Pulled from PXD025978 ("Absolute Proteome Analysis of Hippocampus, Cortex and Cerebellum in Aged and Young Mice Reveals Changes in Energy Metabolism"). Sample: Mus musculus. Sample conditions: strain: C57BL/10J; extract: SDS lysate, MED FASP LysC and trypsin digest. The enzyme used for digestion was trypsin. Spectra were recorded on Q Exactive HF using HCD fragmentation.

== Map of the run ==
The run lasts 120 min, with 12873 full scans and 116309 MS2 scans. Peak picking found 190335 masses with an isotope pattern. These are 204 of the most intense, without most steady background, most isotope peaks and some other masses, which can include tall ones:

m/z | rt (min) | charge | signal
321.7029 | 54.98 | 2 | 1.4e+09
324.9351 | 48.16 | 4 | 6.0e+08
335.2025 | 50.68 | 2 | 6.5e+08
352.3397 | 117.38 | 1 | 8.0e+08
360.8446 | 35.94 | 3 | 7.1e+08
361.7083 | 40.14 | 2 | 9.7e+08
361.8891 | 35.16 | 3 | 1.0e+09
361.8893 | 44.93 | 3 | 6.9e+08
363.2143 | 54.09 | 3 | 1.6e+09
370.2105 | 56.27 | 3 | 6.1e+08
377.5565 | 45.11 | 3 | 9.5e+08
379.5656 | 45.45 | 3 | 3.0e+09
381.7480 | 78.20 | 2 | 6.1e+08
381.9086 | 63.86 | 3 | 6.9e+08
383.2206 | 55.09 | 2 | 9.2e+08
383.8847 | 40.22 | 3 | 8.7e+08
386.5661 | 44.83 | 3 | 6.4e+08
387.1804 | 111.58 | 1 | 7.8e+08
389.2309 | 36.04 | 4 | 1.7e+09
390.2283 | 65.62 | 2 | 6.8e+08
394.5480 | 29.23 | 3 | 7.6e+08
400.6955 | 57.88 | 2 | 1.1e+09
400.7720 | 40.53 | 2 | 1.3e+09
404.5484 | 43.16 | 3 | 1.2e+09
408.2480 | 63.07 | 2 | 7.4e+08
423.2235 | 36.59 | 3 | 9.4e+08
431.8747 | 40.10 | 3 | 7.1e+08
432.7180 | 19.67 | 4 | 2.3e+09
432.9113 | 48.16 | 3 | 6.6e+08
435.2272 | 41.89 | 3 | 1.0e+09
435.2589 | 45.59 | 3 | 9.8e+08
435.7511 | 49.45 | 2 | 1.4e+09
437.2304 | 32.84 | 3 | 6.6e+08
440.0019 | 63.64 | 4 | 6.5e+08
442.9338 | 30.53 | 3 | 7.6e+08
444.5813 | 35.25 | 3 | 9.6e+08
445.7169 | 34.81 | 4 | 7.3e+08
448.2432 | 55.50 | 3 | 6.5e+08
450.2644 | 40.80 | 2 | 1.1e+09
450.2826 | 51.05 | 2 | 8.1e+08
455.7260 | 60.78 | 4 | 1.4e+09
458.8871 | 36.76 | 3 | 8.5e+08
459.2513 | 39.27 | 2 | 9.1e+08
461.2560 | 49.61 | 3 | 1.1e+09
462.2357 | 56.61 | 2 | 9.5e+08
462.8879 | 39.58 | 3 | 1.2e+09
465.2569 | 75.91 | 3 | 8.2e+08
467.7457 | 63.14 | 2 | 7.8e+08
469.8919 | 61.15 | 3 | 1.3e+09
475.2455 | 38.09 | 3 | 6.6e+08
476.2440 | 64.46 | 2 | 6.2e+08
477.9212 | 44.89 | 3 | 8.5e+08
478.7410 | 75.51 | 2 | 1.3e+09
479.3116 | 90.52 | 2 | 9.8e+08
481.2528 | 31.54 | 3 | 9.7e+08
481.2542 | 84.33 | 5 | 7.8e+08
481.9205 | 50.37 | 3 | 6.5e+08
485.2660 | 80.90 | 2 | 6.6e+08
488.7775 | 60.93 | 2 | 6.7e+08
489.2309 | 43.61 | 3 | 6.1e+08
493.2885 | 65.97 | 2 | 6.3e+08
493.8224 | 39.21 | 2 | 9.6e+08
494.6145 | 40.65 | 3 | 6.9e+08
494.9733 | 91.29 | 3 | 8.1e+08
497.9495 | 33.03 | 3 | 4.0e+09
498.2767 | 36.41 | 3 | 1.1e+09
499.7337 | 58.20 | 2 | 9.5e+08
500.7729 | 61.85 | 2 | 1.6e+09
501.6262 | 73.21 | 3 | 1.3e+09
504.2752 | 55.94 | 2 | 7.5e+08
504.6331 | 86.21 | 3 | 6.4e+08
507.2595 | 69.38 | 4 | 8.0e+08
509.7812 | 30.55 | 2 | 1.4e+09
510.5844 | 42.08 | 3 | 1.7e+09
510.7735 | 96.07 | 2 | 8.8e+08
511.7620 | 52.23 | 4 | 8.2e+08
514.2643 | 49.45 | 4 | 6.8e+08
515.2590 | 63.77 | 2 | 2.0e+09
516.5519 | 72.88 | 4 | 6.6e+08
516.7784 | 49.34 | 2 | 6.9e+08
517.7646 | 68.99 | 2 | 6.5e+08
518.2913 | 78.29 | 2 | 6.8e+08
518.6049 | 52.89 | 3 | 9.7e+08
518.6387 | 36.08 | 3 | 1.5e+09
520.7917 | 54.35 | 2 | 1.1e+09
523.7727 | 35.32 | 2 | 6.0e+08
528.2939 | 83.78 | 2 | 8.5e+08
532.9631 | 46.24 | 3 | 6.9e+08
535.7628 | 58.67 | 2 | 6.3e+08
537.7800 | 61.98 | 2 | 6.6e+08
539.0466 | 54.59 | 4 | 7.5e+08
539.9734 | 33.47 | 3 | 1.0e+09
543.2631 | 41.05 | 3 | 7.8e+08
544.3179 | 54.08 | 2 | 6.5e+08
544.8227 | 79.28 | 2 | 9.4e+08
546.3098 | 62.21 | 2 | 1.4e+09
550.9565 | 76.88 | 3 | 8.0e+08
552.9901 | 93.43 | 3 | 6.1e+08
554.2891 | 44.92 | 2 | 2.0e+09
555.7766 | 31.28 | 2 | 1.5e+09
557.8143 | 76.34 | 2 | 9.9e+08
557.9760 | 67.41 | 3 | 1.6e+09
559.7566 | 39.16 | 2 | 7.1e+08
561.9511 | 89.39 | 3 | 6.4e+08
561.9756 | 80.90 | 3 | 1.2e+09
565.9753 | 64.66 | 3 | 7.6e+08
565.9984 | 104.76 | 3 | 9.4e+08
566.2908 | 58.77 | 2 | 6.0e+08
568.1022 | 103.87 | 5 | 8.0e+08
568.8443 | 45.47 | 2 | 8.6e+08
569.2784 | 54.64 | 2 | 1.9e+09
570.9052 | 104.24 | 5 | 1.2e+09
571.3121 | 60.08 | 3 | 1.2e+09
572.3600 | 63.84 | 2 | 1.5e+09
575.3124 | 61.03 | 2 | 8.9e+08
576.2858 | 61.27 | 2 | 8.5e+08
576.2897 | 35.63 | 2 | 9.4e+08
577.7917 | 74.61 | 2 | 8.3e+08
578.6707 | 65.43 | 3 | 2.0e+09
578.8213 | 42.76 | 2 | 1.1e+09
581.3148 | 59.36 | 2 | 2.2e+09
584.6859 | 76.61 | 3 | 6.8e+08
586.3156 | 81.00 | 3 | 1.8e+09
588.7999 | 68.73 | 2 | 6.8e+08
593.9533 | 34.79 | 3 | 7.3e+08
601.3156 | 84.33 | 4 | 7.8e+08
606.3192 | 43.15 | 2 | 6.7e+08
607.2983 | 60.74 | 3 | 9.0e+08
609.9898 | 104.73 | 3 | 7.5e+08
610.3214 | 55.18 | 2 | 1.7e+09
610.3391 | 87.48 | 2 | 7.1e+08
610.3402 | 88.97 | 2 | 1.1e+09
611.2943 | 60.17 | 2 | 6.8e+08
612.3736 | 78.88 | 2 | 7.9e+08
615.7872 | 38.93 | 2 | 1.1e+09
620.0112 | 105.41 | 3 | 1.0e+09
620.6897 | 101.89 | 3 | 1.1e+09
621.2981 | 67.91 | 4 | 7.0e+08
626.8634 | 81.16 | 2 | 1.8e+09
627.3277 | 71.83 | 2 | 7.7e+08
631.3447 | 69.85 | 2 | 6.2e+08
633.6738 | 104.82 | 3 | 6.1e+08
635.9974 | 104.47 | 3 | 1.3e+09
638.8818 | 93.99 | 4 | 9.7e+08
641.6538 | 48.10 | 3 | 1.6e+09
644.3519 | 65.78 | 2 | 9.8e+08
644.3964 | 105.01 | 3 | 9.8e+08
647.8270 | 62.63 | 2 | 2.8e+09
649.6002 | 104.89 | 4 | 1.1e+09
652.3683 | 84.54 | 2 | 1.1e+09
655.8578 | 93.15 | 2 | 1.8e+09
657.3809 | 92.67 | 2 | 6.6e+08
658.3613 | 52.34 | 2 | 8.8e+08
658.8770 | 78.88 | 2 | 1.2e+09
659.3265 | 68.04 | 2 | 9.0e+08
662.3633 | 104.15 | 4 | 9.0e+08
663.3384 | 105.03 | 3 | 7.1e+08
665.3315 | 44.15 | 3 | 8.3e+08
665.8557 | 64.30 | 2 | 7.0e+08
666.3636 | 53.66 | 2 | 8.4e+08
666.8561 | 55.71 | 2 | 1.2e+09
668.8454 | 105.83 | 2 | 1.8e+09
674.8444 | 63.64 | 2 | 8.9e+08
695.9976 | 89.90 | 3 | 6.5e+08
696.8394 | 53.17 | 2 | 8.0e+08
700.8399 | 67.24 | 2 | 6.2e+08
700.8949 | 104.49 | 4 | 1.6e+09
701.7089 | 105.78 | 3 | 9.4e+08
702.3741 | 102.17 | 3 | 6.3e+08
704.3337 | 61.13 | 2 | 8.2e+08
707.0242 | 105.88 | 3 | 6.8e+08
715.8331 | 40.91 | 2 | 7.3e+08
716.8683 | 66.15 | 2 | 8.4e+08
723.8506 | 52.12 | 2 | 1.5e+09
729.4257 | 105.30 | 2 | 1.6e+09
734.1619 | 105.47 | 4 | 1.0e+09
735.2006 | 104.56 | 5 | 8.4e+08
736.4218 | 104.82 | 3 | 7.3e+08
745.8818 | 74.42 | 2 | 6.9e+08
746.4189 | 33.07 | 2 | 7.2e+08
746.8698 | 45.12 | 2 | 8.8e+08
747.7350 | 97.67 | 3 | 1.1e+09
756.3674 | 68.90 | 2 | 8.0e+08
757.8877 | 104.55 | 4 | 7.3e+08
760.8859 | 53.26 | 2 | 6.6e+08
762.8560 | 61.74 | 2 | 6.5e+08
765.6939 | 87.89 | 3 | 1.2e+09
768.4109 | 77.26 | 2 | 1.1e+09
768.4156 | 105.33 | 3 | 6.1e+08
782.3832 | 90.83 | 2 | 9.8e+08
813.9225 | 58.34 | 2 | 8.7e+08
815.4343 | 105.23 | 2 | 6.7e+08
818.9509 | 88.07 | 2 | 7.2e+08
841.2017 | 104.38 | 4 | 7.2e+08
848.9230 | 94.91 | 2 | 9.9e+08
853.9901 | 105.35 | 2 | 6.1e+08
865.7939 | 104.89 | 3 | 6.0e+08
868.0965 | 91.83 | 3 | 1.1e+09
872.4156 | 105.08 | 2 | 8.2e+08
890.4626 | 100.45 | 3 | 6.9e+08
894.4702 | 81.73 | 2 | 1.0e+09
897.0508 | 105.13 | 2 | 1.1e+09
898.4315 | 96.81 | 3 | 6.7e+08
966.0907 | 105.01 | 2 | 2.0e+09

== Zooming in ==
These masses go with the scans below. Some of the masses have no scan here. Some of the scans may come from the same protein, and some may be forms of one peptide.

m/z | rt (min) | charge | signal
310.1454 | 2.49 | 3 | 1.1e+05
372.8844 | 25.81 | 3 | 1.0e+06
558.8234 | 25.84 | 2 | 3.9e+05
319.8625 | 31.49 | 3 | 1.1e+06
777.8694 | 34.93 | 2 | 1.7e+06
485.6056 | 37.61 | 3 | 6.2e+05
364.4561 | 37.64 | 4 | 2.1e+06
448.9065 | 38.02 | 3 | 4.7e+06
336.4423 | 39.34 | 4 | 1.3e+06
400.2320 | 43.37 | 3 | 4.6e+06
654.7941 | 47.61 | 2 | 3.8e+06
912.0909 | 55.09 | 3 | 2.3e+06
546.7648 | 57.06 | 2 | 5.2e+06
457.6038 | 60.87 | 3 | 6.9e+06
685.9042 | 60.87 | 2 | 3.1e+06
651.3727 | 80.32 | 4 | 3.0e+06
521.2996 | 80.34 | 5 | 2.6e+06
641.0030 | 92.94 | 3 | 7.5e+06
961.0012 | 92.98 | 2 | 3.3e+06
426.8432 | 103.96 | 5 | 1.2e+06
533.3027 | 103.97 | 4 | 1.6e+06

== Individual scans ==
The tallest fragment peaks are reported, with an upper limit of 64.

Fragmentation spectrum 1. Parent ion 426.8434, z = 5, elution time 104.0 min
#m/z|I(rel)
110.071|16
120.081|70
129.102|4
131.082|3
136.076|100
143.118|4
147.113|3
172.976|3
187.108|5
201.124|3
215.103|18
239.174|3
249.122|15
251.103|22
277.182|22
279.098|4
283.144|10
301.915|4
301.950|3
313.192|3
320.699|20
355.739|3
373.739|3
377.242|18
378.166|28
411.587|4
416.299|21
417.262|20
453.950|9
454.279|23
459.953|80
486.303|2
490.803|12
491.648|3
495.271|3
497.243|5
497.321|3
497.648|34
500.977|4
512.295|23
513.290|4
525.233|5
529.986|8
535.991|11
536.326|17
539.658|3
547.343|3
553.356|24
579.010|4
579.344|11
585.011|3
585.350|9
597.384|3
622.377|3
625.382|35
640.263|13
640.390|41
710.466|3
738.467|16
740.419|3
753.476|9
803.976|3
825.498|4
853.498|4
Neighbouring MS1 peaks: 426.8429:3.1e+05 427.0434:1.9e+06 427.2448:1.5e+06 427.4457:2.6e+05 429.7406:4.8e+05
Fragment assignments: Imm-H 110.071; Imm-F 120.081; y1-H2O 129.102; Imm-Y 136.076; y1 147.113; a2 187.108; LS internal 201.124; b2 215.103; DY-CO internal 251.103; y4++ 277.182; DY internal 279.098; y5++ 320.699; y6++ 377.242; b3 378.166; y3 416.299; y11+++ 417.262; y12+++ 459.953; y9++ 490.803; a4 497.243; y13+++ 497.648; b4 525.233; y14+++ 535.991; y4-NH3 536.326; y10++ 547.343; y4 553.356; y15+++ 585.011; y5-H2O 622.377; b5 640.263; y5 640.390; y6 753.476
Best hit: VDYFDLQRLGGLLSHLRK
Certainty: near certain

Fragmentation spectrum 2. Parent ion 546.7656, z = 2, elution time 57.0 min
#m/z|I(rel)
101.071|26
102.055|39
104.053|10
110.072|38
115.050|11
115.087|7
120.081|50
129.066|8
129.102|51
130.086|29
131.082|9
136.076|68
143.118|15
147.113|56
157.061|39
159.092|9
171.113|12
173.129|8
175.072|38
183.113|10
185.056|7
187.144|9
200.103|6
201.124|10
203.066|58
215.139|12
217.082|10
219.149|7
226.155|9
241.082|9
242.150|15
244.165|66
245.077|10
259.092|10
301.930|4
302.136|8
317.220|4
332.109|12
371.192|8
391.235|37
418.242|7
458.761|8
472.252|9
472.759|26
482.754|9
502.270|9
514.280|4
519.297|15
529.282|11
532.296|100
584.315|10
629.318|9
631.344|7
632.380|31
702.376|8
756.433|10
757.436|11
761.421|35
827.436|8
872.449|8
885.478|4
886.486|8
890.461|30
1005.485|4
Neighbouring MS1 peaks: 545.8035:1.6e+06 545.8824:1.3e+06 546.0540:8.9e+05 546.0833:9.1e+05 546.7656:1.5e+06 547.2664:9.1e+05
Fragment assignments: Imm-Q 101.071; Imm-E 102.055; Imm-F 120.081; y1-H2O 129.102; y1-NH3 130.086; y1 147.113; a2 175.072; b2-H2O 185.056; b2 203.066; y2-H2O 226.155; y2 244.165; b3 332.109; ELQ internal 371.192; y3 391.235; y4-NH3 502.270; y4 519.297; y5 632.380; y6 761.421; y7-H2O 872.449; y7 890.461; y8 1005.485
Best hit: SDEELQFPK
Certainty: near certain

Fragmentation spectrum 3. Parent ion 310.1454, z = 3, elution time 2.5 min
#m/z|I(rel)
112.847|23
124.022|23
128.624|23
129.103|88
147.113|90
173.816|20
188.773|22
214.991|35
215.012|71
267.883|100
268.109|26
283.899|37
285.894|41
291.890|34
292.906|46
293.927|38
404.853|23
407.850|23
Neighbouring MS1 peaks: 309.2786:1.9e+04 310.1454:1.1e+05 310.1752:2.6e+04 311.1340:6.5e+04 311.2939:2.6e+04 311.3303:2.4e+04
Fragment assignments: y1-H2O 129.103; y1 147.113
Best hit: KDFSCNSK
Certainty: toss-up

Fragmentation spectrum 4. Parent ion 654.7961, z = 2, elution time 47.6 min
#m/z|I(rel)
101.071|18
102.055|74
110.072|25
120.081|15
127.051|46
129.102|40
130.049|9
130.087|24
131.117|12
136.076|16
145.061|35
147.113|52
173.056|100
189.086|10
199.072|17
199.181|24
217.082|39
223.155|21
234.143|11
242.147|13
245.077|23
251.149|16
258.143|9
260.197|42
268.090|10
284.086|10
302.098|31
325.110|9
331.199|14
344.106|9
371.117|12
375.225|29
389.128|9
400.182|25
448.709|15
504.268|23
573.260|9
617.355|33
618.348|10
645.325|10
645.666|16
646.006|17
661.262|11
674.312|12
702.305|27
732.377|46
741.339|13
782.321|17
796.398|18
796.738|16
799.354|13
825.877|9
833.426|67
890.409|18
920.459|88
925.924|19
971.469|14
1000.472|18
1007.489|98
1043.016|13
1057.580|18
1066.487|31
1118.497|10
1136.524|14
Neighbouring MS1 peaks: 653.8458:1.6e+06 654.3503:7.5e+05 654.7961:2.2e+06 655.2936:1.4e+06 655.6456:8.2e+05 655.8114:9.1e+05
Fragment assignments: Imm-E 102.055; y1-H2O 129.102; y1-NH3 130.087; a2 145.061; y1 147.113; b2 173.056; ST internal 189.086; ES-H2O internal 199.072; ES internal 217.082; DE internal 245.077; y2 260.197; b3-H2O 284.086; b3 302.098; b4-H2O 371.117; y3 375.225; b4 389.128; y4 504.268; y5 617.355; y6 732.377; y7 833.426; y8 920.459; y9 1007.489; y10 1136.524
Best hit: GDESSTDLEDLK
Certainty: near certain

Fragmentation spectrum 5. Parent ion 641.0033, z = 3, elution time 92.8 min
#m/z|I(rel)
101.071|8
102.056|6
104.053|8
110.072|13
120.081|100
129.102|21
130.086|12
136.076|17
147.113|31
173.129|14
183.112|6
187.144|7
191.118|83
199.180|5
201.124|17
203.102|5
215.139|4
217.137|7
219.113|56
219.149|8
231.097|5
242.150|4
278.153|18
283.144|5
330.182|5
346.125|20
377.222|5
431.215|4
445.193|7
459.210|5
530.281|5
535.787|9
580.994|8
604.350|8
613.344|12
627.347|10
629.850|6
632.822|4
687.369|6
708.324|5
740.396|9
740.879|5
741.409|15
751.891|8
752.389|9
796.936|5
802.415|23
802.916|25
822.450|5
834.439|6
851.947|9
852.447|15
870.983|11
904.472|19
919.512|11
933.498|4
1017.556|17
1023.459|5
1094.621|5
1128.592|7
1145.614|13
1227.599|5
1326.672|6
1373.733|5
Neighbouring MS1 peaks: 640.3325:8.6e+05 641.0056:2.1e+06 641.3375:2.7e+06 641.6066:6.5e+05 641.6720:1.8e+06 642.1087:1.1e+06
Fragment assignments: Imm-Q 101.071; Imm-E 102.056; Imm-M 104.053; Imm-H 110.072; Imm-F 120.081; y1-H2O 129.102; y1-NH3 130.086; Imm-Y 136.076; y1 147.113; VT-CO internal 173.129; VT-H2O internal 183.112; a2 191.118; VT internal 201.124; TE-CO internal 203.102; b2 219.113; TE internal 231.097; IQ internal 242.150; y2 278.153; TED internal 346.125; y3 377.222; VTED internal 445.193; TEDI internal 459.210; y5 604.350; y10++ 629.850; y11++ 687.369; y6 741.409; y12++ 751.891; y12++ iso1 752.389; y13++ 802.415; y13++ iso1 802.916; y14++ 851.947; y14++ iso1 852.447; y7 904.472; y8 1017.556; y9-NH3 1128.592; y9 1145.614; y11 1373.733
Best hit: AFVTEDIQLYHNLVMK
Certainty: near certain

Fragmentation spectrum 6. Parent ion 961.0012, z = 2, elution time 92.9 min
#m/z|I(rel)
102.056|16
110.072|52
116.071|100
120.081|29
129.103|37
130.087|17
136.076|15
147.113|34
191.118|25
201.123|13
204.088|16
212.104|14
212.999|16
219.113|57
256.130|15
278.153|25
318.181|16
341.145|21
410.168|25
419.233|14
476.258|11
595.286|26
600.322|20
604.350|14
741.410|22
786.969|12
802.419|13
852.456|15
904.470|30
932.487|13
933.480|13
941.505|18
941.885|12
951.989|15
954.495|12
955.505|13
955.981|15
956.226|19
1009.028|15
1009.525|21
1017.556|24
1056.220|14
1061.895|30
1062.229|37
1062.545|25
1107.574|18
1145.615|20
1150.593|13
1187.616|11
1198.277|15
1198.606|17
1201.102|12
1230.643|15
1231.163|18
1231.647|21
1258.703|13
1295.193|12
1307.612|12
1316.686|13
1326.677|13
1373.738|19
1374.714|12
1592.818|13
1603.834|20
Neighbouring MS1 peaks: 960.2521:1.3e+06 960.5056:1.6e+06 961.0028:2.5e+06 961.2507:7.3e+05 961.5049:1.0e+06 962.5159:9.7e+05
Same neutral mass as scan 5, in a different charge state and at about the same time. Shared peaks include that scan's y2, y5, y6, y7, y8, y9, y11 and y13++.
Fragment assignments: Imm-E 102.056; Imm-H 110.072; Imm-F 120.081; y1-H2O 129.103; y1-NH3 130.087; Imm-Y 136.076; y1 147.113; a2 191.118; b2 219.113; y2 278.153; b3 318.181; b4 419.233; y5 604.350; y6 741.410; y13++ 802.419; y7 904.470; prec-H2O++ 951.989; y8 1017.556; y9 1145.615; y10 1258.703; y11 1373.738; y13 1603.834
Best hit: AFVTEDIQLYHNLVMK
Certainty: near certain

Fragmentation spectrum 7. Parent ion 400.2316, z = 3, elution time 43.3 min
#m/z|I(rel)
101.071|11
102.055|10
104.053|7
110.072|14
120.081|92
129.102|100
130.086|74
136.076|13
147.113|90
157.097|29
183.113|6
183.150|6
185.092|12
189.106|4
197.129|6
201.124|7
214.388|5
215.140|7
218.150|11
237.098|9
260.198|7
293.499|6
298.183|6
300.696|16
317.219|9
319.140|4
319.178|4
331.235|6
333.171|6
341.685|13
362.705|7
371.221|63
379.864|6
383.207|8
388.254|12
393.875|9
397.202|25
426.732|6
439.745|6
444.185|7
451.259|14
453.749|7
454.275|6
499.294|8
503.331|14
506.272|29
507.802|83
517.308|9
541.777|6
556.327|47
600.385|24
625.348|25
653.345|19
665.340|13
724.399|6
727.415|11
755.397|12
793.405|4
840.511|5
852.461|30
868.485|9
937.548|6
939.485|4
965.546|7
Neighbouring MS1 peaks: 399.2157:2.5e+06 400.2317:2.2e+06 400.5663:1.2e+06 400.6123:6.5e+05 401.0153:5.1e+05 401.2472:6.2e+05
Fragment assignments: Imm-E 102.055; y1-H2O 129.102; y1-NH3 130.086; y1 147.113; a2 157.097; b2 185.092; y2 260.198; y3 317.219; y10+++ 371.221; y4 388.254; y8++ 451.259; b4 454.275; y9++ 507.802; y10++ 556.327; PLRVEE internal 724.399; b9 939.485
Best hit: SPLRVEEAGLK
Certainty: near certain

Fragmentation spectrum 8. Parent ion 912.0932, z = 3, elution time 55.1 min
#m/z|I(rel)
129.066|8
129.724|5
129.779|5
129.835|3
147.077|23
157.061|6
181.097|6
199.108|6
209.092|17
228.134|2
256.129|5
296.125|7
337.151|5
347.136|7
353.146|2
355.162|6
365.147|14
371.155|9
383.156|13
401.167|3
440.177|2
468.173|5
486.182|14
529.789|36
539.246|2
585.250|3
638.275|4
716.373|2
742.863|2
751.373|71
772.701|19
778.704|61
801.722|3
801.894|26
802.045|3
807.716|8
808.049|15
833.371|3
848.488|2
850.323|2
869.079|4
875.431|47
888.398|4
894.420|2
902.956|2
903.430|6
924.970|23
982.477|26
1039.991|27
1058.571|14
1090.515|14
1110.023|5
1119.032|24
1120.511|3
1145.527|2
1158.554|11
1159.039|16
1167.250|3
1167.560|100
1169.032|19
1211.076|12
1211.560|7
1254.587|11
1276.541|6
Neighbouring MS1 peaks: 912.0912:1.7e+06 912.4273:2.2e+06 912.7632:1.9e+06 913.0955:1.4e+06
Fragment assignments: a2 199.108; b2-H2O 209.092; PGT internal 256.129; b3-H2O 296.125; PGTD internal 371.155; b4-H2O 383.156; b4 401.167; PGTDD internal 486.182; y9++ 529.789; PGTDDV internal 585.250; b7-H2O 638.275; y14-NH3++ 742.863; y14++ 751.373; y15++ 801.894; y23+++ 807.716; y23+++ iso1 808.049; y25+++ 869.079; y16++ 875.431; y17++ 924.970; y18++ 982.477; y19++ 1039.991; y9 1058.571; y20++ 1090.515; y21-H2O++ 1110.023; y21++ 1119.032; y22-H2O++ 1158.554; y22-NH3++ 1159.039; y22++ 1167.560; y23++ 1211.076; y24++ 1254.587
Best hit: EPSSPGTDDVFTPGSSDSPSSQRIQR
Certainty: very likely

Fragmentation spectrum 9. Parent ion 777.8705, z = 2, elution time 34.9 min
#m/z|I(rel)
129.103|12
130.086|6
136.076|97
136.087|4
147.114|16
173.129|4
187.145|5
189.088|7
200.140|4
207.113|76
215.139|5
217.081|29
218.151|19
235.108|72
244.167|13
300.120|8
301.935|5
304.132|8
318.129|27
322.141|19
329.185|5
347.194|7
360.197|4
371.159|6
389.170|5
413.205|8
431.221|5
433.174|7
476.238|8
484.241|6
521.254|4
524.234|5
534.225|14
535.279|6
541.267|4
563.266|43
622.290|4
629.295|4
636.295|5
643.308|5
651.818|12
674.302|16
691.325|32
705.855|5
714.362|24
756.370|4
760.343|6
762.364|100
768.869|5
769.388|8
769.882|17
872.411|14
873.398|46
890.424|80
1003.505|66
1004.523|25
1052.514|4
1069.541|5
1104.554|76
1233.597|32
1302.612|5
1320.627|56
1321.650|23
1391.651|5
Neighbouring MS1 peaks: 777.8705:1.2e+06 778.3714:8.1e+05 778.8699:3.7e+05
Fragment assignments: y1-H2O 129.103; y1-NH3 130.086; Imm-Y 136.076; y1 147.114; TL-CO internal 187.145; SE-CO internal 189.088; y2-H2O 200.140; a2 207.113; TL internal 215.139; SE internal 217.081; y2 218.151; b2 235.108; SET-H2O internal 300.120; b3-H2O 304.132; SET internal 318.129; b3 322.141; y3-H2O 329.185; y3 347.194; ASET internal 389.170; b4-H2O 433.174; y4 476.238; b5-H2O 534.225; y5 563.266; y12-H2O++ 651.818; y6-NH3 674.302; y6 691.325; y7 762.364; prec-H2O++ 768.869; y8-H2O 872.411; y8-NH3 873.398; y8 890.424; y9 1003.505; y10 1104.554; y11 1233.597; y12-H2O 1302.612; y12 1320.627; y13 1391.651
Best hit: YASETLQAQSEEAK
Certainty: near certain

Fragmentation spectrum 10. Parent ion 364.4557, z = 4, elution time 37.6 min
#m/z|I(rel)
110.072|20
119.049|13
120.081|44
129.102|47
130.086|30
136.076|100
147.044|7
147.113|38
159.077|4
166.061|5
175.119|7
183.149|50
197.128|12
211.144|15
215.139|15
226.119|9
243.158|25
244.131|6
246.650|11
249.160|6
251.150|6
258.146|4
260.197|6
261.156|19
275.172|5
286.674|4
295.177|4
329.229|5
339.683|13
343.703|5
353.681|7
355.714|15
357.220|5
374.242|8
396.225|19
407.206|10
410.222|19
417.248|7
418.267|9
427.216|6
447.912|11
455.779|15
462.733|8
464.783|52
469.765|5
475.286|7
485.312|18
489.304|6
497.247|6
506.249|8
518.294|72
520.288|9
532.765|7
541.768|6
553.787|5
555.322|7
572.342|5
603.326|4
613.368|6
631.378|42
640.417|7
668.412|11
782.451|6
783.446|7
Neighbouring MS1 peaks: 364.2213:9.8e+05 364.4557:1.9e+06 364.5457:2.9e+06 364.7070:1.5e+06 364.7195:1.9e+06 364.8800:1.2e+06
Fragment assignments: Imm-H 110.072; Imm-F 120.081; y1-H2O 129.102; y1-NH3 130.086; y1 147.113; b2 251.150; y2 260.197; b6++ 410.222; y4 418.267; y11+++ 447.912; y5 489.304; b9-H2O++ 553.787
Best hit: IHQRFHFASALK
Certainty: near certain
Likely also present: YSRLPTINK, charge 3, m/z 364.55; its peaks: y2 261.156; y3 374.242; b3 407.206; y4 475.286; b4 520.288; y5 572.342

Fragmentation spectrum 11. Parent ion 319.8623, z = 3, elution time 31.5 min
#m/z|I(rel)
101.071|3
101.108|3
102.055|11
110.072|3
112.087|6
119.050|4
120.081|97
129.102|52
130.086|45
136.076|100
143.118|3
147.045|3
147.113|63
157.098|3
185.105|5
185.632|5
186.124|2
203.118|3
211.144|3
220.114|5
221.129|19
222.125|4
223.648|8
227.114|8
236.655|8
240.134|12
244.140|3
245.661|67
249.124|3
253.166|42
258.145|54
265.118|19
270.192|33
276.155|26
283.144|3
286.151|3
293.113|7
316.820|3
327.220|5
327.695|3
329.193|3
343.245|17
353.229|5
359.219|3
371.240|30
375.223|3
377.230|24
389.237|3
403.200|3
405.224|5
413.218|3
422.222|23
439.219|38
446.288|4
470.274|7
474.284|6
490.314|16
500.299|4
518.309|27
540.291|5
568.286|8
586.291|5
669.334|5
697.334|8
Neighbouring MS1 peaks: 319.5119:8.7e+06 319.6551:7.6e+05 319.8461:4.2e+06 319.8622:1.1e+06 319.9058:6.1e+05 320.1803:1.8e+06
Fragment assignments: Imm-K 101.108; Imm-E 102.055; Imm-R-NH3 112.087; y1-H2O 129.102; y1-NH3 130.086; y1 147.113; b2-NH3 253.166; y2-H2O 258.145; b2 270.192; y2 276.155; y3 375.223; b4 470.274
Best hit: LRAELVEK
Certainty: near certain
Likely also present: LRTFYEK, charge 3, m/z 319.51; its peaks: b3 371.240; y3 439.219; b4 518.309; y4 586.291

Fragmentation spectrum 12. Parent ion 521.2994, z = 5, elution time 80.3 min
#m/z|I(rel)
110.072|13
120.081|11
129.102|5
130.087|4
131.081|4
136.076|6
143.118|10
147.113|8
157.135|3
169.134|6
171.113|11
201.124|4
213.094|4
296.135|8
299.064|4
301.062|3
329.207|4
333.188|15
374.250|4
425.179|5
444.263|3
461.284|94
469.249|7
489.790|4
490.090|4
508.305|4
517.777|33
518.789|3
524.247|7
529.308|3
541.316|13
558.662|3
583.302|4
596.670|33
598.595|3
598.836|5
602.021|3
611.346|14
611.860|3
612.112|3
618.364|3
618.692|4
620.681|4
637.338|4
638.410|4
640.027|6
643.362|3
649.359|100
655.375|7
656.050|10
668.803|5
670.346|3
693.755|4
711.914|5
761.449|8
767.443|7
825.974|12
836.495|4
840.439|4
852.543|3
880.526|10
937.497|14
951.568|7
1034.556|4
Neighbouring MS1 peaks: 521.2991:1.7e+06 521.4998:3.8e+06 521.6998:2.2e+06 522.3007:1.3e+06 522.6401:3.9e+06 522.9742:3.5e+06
Fragment assignments: Imm-H 110.072; Imm-F 120.081; y1-H2O 129.102; y1-NH3 130.087; a2 131.081; y1 147.113; b4++ 213.094; b3 296.135; y6++ 329.207; y3 374.250; b4 425.179; y4-NH3 444.263; y4 461.284; b5 524.247; b16+++ 611.346; y16+++ 618.364; b6 637.338; b17+++ 649.359; y17+++ 656.050
Best hit: SAHEVILDFIRSRPPLNPVSARK
Certainty: very likely

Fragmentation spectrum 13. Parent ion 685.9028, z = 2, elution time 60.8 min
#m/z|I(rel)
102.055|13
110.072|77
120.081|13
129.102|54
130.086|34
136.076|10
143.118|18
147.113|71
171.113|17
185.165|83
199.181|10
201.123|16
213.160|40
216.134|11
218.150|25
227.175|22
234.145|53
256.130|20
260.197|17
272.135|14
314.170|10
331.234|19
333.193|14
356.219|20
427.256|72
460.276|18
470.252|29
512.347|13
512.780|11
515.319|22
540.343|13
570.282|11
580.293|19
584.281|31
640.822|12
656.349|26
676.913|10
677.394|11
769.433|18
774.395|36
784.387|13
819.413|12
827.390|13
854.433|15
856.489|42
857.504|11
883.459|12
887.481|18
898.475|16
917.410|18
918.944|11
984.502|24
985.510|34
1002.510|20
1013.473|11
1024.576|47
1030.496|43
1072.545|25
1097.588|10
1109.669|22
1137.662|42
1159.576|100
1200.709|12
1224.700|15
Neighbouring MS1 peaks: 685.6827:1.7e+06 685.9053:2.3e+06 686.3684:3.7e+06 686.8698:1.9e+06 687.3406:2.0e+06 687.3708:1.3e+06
Fragment assignments: y1-H2O 129.102; y1-NH3 130.086; a2 143.118; y1 147.113; b2 171.113; y2-H2O 216.134; y2 234.145; y5 515.319; prec-NH3++ 677.394; b8 856.489; b10 1024.576; a11 1109.669; b11 1137.662; b12 1224.700
Best hit: AVTSDRILPALSK
Certainty: very likely
Likely also present: VLSSSEISVHWK, charge 2, m/z 686.37; its peaks: b2 213.160; y2 333.193; y3 470.252; y5 656.349; y6 769.433; y7 898.475; y8 985.510; y9 1072.545; y10 1159.576

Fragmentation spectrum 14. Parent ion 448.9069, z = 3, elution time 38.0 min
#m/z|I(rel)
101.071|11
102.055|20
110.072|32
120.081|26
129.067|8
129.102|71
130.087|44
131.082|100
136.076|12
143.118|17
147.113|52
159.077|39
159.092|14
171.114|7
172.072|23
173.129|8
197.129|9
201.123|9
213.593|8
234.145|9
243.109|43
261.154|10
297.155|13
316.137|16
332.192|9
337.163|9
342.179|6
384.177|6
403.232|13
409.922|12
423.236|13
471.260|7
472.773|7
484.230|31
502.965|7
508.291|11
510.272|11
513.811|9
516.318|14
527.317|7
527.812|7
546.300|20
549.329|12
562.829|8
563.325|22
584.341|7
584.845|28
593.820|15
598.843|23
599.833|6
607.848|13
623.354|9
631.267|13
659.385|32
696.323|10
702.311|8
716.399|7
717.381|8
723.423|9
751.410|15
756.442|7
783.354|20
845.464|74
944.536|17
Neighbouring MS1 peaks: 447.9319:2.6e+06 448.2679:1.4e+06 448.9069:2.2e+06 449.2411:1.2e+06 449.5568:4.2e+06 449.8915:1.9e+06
Fragment assignments: Imm-E 102.055; y1-H2O 129.102; y1-NH3 130.087; a2 131.082; y1 147.113; b2 159.077; Imm-W 159.092; AGN internal 243.109; GNAV internal 342.179; y6++ 423.236; y7++ 472.773; y8++ 508.291; y4 546.300; y10++ 593.820; y5 659.385; y6 845.464; y7 944.536
Best hit: SAGNAVWLNREK
Certainty: near certain

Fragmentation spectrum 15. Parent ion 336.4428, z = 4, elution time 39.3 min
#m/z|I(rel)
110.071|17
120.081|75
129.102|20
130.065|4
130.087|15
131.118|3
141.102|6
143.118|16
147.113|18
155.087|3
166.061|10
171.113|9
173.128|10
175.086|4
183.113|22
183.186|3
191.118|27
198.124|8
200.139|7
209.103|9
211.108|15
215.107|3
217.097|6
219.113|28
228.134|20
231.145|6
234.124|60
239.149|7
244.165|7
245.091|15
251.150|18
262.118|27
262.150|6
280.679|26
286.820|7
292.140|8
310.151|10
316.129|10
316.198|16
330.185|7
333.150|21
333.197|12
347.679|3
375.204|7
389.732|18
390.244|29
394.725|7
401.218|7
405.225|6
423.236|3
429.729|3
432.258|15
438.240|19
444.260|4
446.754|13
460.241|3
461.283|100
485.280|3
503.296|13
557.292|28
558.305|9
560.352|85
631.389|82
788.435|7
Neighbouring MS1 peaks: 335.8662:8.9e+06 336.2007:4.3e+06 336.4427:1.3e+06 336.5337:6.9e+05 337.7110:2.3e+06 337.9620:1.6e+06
Fragment assignments: Imm-H 110.071; y1-H2O 129.102; y1-NH3 130.087; y1 147.113; b2 209.103; b3-H2O 292.140; b3 310.151; b6-H2O++ 316.198; y6++ 347.679; b4-H2O 405.225; b4 423.236; y4 460.241; y5 557.292; b6-H2O 631.389
Best hit: AHTLILHPPSEK
Certainty: near certain
Likely also present: LNFAVASRK, charge 3, m/z 335.87; its peaks: b2 228.134; b3 375.204; y3 390.244; y4 461.283; y5 560.352

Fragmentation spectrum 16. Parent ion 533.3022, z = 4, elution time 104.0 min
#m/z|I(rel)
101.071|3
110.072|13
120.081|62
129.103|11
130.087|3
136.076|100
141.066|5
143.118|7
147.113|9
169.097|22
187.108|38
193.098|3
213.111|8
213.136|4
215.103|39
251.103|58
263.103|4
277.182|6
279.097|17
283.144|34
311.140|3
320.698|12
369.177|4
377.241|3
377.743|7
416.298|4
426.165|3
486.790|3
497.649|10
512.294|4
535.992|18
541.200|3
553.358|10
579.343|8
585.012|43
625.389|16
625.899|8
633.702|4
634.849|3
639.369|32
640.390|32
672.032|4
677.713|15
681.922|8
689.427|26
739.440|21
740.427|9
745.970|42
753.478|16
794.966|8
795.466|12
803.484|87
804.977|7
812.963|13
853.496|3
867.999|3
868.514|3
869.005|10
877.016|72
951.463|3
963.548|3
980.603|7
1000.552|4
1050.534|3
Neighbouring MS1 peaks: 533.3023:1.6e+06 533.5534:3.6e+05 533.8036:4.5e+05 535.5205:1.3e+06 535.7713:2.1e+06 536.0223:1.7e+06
Same neutral mass as scan 1, at another charge and at about the same time. Recurring here: scan 1's y4++, y5, y5++, y6, y6++, y13+++, y14+++ and y15+++.
Fragment assignments: Imm-Q 101.071; Imm-H 110.072; Imm-F 120.081; y1-H2O 129.103; y1-NH3 130.087; Imm-Y 136.076; y1 147.113; a2 187.108; b2 215.103; DY-CO internal 251.103; FD internal 263.103; y4++ 277.182; DY internal 279.097; YF-CO internal 283.144; YF internal 311.140; y5++ 320.698; y6++ 377.241; y3 416.298; DYF internal 426.165; y13+++ 497.649; y14+++ 535.992; y4 553.358; y15+++ 585.012; y16+++ 639.369; y5 640.390; y17+++ 677.713; y12++ 689.427; y13++ 745.970; y6 753.478; y14-NH3++ 794.966; y14-NH3++ iso1 795.466; y14++ 803.484; y15++ 877.016; y9 980.603
Best hit: VDYFDLQRLGGLLSHLRK
Certainty: near certain

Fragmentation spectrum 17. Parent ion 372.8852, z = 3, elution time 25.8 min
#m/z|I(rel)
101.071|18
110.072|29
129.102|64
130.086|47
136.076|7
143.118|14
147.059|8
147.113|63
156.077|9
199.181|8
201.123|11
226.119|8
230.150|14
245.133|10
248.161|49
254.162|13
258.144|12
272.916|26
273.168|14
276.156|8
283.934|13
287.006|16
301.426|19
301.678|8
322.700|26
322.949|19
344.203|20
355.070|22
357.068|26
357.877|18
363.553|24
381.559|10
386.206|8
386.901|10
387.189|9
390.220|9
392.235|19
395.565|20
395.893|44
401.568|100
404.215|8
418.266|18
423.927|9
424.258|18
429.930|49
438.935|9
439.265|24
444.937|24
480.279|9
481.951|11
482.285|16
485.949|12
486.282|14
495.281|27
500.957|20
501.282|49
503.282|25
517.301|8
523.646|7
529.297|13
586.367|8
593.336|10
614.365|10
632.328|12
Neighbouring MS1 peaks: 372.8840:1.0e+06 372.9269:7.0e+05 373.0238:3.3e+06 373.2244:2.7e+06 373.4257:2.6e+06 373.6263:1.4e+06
Fragment assignments: Imm-Q 101.071; y1-H2O 129.102; y1-NH3 130.086; y1 147.113; y2-H2O 258.144; y2 276.156; y3-H2O 386.206; y3-NH3 387.189; y3 404.215; b5 501.282; y4 503.282; a6 586.367; b6 614.365
Best hit: SRVTGIVQEK
Certainty: near certain

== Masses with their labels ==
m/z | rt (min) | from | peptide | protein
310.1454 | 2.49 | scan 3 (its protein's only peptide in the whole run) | KDFSCNSK (uncertain) | Zfp599, if the peptide is right (rests on one peptide)
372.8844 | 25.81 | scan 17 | SRVTGIVQEK | Rnf123
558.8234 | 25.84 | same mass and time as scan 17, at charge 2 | SRVTGIVQEK | Rnf123
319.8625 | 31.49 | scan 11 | LRAELVEK | Isy1
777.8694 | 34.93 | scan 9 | YASETLQAQSEEAK | Isy1
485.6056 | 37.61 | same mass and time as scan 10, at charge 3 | IHQRFHFASALK | Atp13a1
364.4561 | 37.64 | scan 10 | IHQRFHFASALK | Atp13a1
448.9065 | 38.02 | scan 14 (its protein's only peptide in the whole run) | SAGNAVWLNREK | Yars2 (rests on one peptide)
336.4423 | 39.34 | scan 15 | AHTLILHPPSEK | Atp13a1
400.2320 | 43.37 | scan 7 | SPLRVEEAGLK | Rnf123
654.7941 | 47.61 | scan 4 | GDESSTDLEDLK | Spire1
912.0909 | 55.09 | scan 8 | EPSSPGTDDVFTPGSSDSPSSQRIQR | Slc9a1
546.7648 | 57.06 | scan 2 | SDEELQFPK | Spire1
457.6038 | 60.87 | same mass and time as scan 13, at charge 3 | AVTSDRILPALSK | Slc9a1
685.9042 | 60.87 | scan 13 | AVTSDRILPALSK | Slc9a1
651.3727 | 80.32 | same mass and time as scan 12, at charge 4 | SAHEVILDFIRSRPPLNPVSARK | Spire1
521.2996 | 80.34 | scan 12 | SAHEVILDFIRSRPPLNPVSARK | Spire1
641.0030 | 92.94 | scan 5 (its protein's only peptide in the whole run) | AFVTEDIQLYHNLVMK | Selenom (rests on one peptide)
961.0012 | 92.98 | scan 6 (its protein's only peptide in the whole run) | AFVTEDIQLYHNLVMK | Selenom (rests on one peptide)
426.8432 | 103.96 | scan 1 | VDYFDLQRLGGLLSHLRK | Rnf123
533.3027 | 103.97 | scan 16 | VDYFDLQRLGGLLSHLRK | Rnf123

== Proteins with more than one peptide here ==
- Scans 1, 7, 16 and 17: 3 peptides of E3 ubiquitin-protein ligase RNF123 (Rnf123, Q5XPI3). These scans cover residues 24-33, 440-450 and 597-614 of its 1314 residues.
- Scans 2, 4 and 12: 3 peptides of Protein spire homolog 1 (Spire1, Q52KF3). These scans cover residues 96-107, 178-200 and 524-532 of its 598 residues.
- Scans 8 and 13: 2 peptides of Sodium/hydrogen exchanger 1 (Slc9a1, Q61165). These scans cover residues 617-629 and 773-798 of its 820 residues.
- Scans 9 and 11: 2 peptides of Pre-mRNA-splicing factor ISY1 homolog (Isy1, Q69ZQ2). These scans cover residues 181-188 and 267-280 of its 285 residues.
- Scans 10 and 15: 2 peptides of Endoplasmic reticulum transmembrane helix translocase (Atp13a1, Q9EPE9). These scans cover residues 617-628 and 764-775 of its 1200 residues.